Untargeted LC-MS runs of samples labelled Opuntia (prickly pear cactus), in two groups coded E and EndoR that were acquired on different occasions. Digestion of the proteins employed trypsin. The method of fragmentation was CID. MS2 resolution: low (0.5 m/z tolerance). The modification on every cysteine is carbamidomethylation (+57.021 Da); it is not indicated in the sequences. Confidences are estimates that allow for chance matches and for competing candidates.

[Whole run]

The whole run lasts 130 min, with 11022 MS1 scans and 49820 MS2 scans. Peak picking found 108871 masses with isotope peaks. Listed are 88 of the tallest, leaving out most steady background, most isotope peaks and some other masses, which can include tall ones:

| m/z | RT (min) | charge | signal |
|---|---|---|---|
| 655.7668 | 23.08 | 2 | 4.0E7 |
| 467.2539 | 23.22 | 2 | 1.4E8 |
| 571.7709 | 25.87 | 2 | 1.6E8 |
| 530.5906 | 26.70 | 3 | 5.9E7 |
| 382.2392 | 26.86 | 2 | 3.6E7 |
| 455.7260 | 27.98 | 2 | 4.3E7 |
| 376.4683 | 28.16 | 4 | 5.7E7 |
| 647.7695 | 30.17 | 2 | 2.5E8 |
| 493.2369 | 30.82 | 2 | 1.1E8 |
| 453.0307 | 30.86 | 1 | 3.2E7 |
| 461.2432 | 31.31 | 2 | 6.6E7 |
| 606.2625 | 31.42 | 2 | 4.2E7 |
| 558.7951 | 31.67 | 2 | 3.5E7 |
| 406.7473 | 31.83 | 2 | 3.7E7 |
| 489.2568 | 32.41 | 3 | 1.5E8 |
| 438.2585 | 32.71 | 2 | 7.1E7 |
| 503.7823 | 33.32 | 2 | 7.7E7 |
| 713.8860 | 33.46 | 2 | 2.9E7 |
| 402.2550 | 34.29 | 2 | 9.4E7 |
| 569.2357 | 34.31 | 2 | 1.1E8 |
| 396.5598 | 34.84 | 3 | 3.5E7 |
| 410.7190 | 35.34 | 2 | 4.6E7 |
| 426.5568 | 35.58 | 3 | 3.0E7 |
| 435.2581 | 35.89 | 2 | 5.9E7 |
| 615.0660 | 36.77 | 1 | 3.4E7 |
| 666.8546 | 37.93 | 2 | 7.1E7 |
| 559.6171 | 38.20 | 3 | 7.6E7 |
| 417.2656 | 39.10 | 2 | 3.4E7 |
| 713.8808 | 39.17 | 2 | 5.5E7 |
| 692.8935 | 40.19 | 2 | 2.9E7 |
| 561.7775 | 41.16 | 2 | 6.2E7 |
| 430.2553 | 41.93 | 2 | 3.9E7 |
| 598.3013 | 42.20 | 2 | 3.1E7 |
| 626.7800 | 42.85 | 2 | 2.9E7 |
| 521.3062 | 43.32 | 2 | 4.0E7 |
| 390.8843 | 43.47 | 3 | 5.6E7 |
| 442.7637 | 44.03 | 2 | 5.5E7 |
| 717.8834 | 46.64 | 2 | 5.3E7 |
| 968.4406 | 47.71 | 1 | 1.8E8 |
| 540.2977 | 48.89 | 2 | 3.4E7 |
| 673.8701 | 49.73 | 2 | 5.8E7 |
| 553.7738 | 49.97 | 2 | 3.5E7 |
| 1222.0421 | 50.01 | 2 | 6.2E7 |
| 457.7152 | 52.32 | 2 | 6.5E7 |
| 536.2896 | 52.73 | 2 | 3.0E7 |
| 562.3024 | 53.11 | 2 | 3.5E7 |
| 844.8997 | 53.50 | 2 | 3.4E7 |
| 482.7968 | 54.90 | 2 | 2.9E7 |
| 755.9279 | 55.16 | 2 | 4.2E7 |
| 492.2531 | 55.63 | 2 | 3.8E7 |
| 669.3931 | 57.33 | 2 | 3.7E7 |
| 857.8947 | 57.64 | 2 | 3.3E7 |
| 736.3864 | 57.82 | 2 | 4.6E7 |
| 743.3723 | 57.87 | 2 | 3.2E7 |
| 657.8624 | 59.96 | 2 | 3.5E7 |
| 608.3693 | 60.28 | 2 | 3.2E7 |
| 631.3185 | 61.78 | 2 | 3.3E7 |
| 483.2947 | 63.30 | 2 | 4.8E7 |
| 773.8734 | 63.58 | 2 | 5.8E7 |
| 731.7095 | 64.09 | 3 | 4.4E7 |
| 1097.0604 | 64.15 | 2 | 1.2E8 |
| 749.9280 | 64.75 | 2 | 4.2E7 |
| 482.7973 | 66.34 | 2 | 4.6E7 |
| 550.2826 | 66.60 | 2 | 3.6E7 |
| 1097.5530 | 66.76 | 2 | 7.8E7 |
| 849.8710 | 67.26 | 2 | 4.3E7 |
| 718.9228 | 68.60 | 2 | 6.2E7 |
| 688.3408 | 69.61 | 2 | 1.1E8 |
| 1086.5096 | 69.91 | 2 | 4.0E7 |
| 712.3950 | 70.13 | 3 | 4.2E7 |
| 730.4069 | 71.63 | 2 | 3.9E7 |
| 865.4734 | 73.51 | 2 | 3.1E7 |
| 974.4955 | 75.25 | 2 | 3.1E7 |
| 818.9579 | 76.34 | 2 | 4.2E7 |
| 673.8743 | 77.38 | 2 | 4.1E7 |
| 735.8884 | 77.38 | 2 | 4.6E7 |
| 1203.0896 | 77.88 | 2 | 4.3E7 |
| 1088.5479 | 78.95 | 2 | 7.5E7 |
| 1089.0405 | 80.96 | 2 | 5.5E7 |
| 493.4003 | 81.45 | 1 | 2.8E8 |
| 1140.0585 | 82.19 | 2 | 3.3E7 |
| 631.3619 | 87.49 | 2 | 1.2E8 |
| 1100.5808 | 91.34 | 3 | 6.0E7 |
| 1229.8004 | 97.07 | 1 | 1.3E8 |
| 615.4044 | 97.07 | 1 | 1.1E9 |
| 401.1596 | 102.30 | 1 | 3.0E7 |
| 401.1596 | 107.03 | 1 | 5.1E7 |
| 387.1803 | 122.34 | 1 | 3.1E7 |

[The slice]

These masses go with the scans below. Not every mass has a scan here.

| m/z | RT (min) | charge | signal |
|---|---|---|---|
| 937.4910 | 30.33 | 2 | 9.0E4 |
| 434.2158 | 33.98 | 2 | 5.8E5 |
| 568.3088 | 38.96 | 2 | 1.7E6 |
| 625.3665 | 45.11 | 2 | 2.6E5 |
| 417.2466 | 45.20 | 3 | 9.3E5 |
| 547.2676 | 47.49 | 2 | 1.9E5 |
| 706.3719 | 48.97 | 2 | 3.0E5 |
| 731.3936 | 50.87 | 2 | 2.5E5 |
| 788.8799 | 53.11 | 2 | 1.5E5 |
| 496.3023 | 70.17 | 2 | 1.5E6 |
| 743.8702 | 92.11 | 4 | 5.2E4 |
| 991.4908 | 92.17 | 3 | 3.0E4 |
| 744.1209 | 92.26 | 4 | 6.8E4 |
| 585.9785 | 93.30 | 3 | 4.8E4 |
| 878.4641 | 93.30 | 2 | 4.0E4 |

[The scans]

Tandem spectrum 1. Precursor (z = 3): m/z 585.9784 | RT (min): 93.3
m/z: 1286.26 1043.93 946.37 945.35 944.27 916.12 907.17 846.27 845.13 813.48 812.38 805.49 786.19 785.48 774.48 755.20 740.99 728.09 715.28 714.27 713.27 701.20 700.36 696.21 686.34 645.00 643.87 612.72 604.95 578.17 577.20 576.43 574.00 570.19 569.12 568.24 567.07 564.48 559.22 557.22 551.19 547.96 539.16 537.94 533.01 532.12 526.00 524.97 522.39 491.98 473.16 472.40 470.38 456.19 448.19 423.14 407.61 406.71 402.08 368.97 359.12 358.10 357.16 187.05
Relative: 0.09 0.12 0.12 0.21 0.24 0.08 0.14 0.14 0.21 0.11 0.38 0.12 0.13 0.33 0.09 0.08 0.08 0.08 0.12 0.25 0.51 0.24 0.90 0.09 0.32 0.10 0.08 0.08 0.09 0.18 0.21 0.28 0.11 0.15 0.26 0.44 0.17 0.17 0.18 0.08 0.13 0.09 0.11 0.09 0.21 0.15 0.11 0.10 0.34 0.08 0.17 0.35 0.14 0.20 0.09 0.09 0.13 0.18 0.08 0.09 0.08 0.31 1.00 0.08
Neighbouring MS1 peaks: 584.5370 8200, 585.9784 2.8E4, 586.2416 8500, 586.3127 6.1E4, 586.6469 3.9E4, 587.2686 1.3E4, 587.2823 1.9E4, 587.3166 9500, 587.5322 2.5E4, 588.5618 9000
Putative peptide: DADMVIEAVVENIPLK
How sure: 99%
Fragment ions: 357.16 y3 | 713.27 y6 | 812.38 y7 | 406.71 y7++ | 456.19 y8++ | 491.98 y9++ | 612.72 y11++ | 728.09 y13++ | 785.48 y14++ | 187.05 b2 | 532.12 b5 | 845.13 b8 | 423.14 b8++ | 944.27 b9 | 472.40 b9++ | 522.39 b10++ | 643.87 b12++ | 700.36 b13++ | 805.49 b15++ | 358.10 y3 iso1 | 714.27 y6 iso1 | 813.48 y7 iso1 | 846.27 b8 iso1

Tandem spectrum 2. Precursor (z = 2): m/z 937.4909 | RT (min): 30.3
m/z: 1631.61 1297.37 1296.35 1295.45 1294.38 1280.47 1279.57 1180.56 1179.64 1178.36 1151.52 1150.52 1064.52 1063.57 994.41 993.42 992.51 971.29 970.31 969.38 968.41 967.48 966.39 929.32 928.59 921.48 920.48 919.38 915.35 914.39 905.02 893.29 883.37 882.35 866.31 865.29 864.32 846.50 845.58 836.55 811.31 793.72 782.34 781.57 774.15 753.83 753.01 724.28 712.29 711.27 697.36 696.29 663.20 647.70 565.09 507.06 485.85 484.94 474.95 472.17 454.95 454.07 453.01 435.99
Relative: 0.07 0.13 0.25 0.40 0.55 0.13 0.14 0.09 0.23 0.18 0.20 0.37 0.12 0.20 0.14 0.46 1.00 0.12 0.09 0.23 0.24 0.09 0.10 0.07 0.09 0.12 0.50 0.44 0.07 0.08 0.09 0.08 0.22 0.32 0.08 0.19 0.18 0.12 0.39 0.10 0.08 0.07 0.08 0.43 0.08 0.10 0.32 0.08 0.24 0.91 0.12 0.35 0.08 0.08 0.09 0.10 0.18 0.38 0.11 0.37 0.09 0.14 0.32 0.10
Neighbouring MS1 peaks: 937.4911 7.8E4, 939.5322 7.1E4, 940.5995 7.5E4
Putative peptide: LAQGPGAESAPAQPAAAAAPK
How sure: 90%
Fragment ions: 696.29 y8 | 992.51 y11 | 1063.57 y12 | 1150.52 y13 | 1279.57 y14 | 753.01 y17++ | 781.57 y18++ | 845.58 y19++ | 724.28 b8 | 811.31 b9 | 882.35 b10 | 836.55 y19-H2O++ | 507.06 b6-NH3 | 864.32 b10-H2O | 865.29 b10-NH3 | 928.59 p-H2O++ | 697.36 y8 iso1 | 866.31 b10-NH3 iso1 | 883.37 b10 iso1 | 993.42 y11 iso1 | 1064.52 y12 iso1 | 1151.52 y13 iso1 | 1280.47 y14 iso1

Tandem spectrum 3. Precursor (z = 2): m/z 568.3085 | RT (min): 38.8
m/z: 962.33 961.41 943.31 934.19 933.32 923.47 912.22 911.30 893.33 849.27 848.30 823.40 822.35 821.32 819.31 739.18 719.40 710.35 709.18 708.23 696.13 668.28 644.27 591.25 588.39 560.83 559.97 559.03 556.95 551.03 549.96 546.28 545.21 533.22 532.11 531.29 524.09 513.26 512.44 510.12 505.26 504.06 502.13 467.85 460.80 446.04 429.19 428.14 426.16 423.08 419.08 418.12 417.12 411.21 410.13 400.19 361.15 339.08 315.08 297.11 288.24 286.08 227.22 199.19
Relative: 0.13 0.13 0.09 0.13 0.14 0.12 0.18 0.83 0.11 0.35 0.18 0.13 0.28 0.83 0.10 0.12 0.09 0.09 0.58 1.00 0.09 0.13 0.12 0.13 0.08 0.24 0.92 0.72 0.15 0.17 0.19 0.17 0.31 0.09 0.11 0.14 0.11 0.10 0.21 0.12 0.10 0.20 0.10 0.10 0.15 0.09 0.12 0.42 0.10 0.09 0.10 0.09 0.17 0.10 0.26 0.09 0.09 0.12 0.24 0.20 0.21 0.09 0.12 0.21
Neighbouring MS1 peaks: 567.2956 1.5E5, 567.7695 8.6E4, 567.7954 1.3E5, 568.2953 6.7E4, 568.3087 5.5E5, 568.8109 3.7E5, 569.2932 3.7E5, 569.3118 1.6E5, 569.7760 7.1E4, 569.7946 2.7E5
Putative peptide: GAN[Deamidated]AIYKEIR
How sure: 80%
Fragment ions: 288.24 y2 | 417.12 y3 | 545.21 y4 | 708.23 y5 | 821.32 y6 | 315.08 b4 | 428.14 b5 | 591.25 b6 | 848.30 b8 | 961.41 b9 | 297.11 b4-H2O | 410.13 b5-H2O | 943.31 b9-H2O | 559.03 p-H2O++ | 429.19 b5 iso1 | 709.18 y5 iso1 | 822.35 y6 iso1

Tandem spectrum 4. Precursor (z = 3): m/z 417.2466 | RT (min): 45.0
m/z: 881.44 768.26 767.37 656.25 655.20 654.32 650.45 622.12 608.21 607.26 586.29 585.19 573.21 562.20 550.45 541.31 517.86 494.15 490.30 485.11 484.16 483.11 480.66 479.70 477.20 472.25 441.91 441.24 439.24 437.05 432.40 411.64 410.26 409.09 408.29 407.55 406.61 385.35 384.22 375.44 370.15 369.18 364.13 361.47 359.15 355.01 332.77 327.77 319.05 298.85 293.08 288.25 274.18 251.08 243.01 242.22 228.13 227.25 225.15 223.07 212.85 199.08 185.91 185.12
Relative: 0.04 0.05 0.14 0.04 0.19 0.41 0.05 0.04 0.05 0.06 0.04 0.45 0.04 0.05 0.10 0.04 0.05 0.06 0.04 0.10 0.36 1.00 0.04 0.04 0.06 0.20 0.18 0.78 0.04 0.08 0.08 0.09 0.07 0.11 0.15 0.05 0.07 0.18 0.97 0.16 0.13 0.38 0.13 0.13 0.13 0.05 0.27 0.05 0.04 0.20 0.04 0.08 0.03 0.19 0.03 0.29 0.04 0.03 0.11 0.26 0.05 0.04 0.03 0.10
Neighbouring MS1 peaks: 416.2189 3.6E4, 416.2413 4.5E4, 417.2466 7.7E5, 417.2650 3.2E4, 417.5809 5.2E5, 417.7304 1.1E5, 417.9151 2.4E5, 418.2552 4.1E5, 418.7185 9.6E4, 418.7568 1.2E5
Putative peptide: KSPLDIINPPR
How sure: 98%
Fragment ions: 369.18 y3 | 185.12 y3++ | 483.11 y4 | 242.22 y4++ | 298.85 y5++ | 517.86 y9++ | 541.31 b5 | 654.32 b6 | 327.77 b6++ | 767.37 b7 | 384.22 b7++ | 881.44 b8 | 441.24 b8++ | 199.08 b2-NH3 | 408.29 b4-H2O | 375.44 b7-H2O++ | 432.40 b8-H2O++ | 370.15 y3 iso1 | 484.16 y4 iso1 | 655.20 b6 iso1 | 768.26 b7 iso1

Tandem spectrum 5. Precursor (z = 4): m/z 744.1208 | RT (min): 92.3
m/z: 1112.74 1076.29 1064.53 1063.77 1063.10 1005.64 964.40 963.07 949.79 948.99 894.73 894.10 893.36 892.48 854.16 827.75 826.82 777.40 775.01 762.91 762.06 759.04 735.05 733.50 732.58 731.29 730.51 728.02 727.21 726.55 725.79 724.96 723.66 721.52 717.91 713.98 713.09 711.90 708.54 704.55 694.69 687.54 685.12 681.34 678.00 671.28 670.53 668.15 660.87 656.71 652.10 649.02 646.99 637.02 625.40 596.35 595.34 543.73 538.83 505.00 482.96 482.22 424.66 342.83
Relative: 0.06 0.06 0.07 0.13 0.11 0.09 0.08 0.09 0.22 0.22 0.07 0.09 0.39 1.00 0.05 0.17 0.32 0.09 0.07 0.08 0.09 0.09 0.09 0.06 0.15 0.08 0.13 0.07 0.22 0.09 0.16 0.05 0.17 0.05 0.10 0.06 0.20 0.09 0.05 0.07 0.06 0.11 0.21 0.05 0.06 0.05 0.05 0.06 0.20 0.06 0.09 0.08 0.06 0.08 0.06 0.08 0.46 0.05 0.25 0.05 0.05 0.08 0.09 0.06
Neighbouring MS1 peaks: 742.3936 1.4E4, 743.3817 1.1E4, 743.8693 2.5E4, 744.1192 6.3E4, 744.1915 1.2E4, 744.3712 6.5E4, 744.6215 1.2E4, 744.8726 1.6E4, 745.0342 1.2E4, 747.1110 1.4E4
Putative peptide: HNAEPEAVDLLMEVEDLDLLVEHVDK via the M+1 peak
How sure: 90%
Fragment ions: 713.09 y12++ | 826.82 y14++ | 892.48 y15++ | 948.99 y16++ | 1005.64 y17++ | 1063.10 y18++ | 1112.74 y19++ | 424.66 b8++ | 482.22 b9++ | 538.83 b10++ | 660.87 b12++ | 725.79 b13++ | 775.01 b14++ | 595.34 b11++ or y15+++

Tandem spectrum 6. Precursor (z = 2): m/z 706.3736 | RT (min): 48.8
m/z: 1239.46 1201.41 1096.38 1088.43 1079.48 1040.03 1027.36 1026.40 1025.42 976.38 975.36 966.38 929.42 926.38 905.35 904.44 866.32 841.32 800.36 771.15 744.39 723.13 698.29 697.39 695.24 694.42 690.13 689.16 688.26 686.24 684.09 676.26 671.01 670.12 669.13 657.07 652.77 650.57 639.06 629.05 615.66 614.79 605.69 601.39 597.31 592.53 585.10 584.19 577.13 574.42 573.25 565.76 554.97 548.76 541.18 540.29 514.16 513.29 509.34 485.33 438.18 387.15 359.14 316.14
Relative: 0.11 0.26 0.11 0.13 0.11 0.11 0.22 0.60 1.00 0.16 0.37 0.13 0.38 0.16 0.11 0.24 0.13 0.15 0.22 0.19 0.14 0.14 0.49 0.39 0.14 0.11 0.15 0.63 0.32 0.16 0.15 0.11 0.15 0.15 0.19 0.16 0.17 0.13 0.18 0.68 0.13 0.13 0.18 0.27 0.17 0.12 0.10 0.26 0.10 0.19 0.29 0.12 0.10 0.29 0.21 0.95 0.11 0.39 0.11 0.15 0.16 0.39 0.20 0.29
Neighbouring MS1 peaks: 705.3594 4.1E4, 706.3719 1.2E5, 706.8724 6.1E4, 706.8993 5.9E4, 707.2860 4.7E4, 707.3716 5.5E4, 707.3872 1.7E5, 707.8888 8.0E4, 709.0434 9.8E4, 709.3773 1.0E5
Putative peptide: unidentified

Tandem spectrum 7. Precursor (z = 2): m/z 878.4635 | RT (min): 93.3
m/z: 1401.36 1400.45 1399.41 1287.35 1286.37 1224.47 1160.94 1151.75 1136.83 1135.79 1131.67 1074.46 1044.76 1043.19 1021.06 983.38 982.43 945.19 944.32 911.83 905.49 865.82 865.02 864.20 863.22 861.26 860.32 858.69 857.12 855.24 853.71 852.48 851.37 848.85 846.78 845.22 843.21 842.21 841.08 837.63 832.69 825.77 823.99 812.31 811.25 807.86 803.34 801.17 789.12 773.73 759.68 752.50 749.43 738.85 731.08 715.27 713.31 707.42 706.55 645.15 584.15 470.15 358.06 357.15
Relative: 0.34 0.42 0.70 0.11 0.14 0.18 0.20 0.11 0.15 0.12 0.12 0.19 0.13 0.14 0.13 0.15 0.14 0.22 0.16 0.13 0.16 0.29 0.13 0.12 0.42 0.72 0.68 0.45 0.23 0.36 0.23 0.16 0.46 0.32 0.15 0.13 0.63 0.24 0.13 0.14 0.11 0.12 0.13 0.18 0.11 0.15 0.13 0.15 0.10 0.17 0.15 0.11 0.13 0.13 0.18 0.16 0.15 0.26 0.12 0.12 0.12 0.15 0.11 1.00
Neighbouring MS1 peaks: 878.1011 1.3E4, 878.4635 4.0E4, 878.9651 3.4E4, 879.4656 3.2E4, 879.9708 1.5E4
The same neutral mass as scan 1, at another charge and at about the same time. Recurring here: scan 1's b8, b9, y3, y6 and y7.
Putative peptide: DADMVIEAVVENIPLK
How sure: 99%
Fragment ions: 357.15 y3 | 470.15 y4 | 584.15 y5 | 713.31 y6 | 812.31 y7 | 982.43 y9 | 1224.47 y11 | 645.15 b6 | 845.22 b8 | 944.32 b9 | 1043.19 b10 | 1286.37 b12 | 1399.41 b13 | 358.06 y3 iso1 | 1287.35 b12 iso1 | 1400.45 b13 iso1

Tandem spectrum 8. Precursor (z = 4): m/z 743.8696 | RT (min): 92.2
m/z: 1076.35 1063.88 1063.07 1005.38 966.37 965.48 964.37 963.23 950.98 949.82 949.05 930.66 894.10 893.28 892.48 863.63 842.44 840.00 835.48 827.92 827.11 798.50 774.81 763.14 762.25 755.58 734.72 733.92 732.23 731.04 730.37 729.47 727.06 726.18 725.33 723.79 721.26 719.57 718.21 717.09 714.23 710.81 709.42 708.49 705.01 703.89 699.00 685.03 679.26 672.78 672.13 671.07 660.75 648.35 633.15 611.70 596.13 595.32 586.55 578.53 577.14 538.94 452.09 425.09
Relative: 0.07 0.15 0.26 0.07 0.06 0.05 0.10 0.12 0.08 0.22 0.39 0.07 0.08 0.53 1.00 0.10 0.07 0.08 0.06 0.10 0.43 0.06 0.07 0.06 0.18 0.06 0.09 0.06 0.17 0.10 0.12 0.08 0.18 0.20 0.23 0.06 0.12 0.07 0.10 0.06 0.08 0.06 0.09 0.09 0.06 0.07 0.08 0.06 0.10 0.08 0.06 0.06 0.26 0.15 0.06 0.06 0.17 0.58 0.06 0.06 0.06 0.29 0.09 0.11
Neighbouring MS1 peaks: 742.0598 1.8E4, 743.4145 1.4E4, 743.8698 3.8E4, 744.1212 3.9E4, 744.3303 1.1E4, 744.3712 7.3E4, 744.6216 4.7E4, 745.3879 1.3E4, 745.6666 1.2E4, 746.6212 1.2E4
Putative peptide: HNAEPEAVDLLMEVEDLDLLVEHVDK
How sure: 90%
Fragment ions: 648.35 y11++ | 827.11 y14++ | 892.48 y15++ | 949.05 y16++ | 1063.07 y18++ | 452.09 b4 | 963.23 b9 | 538.94 b10++ | 660.75 b12++ | 725.33 b13++ | 732.23 b7-NH3 | 595.32 b11++ or y15+++ | 709.42 y6-NH3 or y18+++

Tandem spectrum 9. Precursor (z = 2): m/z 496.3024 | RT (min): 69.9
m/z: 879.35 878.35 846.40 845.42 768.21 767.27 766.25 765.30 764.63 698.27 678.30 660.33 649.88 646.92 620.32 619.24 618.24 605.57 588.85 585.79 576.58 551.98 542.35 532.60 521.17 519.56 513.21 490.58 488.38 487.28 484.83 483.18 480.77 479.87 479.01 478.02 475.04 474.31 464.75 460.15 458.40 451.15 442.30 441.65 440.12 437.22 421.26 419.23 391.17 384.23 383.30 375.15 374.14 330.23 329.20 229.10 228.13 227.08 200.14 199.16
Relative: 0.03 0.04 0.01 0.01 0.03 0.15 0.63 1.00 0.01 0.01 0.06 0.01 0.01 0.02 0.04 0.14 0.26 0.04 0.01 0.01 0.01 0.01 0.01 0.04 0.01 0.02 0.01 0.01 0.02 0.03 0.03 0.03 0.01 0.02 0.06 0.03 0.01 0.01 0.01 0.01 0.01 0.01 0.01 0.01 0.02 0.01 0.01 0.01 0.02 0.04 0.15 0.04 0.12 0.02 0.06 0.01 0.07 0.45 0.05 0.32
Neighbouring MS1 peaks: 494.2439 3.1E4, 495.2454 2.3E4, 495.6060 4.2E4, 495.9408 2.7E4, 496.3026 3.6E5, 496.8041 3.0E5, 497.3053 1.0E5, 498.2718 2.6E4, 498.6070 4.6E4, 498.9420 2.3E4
Putative peptide: ILFPNIFK
How sure: 95%
Fragment ions: 618.24 y5 | 765.30 y6 | 383.30 y6++ | 878.35 y7 | 227.08 b2 | 374.14 b3 | 199.16 a2 | 487.28 p-H2O++ | 375.15 b3 iso1 | 766.25 y6 iso1

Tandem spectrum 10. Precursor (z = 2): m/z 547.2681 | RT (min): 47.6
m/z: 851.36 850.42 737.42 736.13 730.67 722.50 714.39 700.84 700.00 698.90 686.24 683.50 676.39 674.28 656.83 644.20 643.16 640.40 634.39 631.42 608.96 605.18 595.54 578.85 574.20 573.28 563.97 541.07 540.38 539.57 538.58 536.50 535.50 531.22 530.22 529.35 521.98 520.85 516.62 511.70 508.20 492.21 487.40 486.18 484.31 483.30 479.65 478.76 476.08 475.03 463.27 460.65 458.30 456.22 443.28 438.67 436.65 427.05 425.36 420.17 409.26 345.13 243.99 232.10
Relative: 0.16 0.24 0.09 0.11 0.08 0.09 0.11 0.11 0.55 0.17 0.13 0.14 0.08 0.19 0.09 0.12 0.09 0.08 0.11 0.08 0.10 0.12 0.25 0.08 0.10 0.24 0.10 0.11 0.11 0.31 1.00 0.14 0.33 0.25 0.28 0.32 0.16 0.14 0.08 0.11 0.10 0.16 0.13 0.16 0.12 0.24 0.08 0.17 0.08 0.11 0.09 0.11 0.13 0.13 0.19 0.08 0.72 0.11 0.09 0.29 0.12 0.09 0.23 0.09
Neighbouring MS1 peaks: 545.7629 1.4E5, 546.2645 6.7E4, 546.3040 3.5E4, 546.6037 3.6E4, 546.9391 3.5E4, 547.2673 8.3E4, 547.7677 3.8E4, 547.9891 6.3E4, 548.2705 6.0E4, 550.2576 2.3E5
Putative peptide: N[Deamidated]QGGYDLLGR
How sure: 70%
Other possibilities: NQ[Deamidated]GGYDLLGR (30%)
Fragment ions, taking the likeliest candidate: 232.10 y2 | 345.13 y3 | 458.30 y4 | 573.28 y5 | 850.42 y8 | 243.99 b2 | 538.58 p-H2O++ | 574.20 y5 iso1 | 851.36 y8 iso1

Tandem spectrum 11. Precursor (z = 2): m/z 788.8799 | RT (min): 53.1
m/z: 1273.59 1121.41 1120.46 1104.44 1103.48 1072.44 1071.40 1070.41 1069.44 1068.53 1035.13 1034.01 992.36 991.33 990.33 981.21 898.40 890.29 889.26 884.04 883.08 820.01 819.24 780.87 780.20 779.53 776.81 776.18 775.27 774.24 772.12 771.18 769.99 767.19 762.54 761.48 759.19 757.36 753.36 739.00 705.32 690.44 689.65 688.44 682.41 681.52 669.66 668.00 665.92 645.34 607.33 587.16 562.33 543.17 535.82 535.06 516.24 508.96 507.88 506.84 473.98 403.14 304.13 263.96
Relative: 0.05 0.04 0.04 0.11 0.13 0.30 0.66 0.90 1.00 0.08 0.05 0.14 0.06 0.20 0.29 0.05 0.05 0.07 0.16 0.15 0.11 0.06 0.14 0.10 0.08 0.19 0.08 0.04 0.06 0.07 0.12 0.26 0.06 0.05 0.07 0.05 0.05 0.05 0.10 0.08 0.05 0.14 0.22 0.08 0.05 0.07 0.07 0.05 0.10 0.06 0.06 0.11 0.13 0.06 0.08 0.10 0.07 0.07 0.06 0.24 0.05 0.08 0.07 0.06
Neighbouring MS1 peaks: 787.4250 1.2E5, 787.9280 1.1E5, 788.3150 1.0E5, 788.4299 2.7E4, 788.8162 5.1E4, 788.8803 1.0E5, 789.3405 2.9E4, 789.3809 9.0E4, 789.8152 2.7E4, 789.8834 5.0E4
Putative peptide: MDVQLTDEELVER
How sure: 90%
Fragment ions: 304.13 y2 | 403.14 y3 | 516.24 y4 | 645.34 y5 | 774.24 y6 | 889.26 y7 | 990.33 y8 | 1103.48 y9 | 665.92 y11++ | 473.98 b4 | 587.16 b5 | 688.44 b6 | 1273.59 b11 | 757.36 y6-NH3 | 779.53 p-H2O++ | 890.29 y7 iso1 | 991.33 y8 iso1 | 1104.44 y9 iso1

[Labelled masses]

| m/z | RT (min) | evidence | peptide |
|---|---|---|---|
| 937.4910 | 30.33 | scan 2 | LAQGPGAESAPAQPAAAAAPK |
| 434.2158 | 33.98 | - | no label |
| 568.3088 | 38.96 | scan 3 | GAN[Deamidated]AIYKEIR (uncertain) |
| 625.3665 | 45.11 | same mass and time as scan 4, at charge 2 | KSPLDIINPPR |
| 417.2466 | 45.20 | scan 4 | KSPLDIINPPR |
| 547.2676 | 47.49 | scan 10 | N[Deamidated]QGGYDLLGR (site uncertain) |
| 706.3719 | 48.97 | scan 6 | no label |
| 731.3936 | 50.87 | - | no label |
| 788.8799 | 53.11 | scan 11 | MDVQLTDEELVER |
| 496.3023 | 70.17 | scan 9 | ILFPNIFK |
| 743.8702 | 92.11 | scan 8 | HNAEPEAVDLLMEVEDLDLLVEHVDK |
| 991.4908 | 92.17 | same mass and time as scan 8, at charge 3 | HNAEPEAVDLLMEVEDLDLLVEHVDK |
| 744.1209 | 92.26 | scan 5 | HNAEPEAVDLLMEVEDLDLLVEHVDK via the M+1 peak |
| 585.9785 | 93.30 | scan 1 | DADMVIEAVVENIPLK |
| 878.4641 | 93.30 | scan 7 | DADMVIEAVVENIPLK |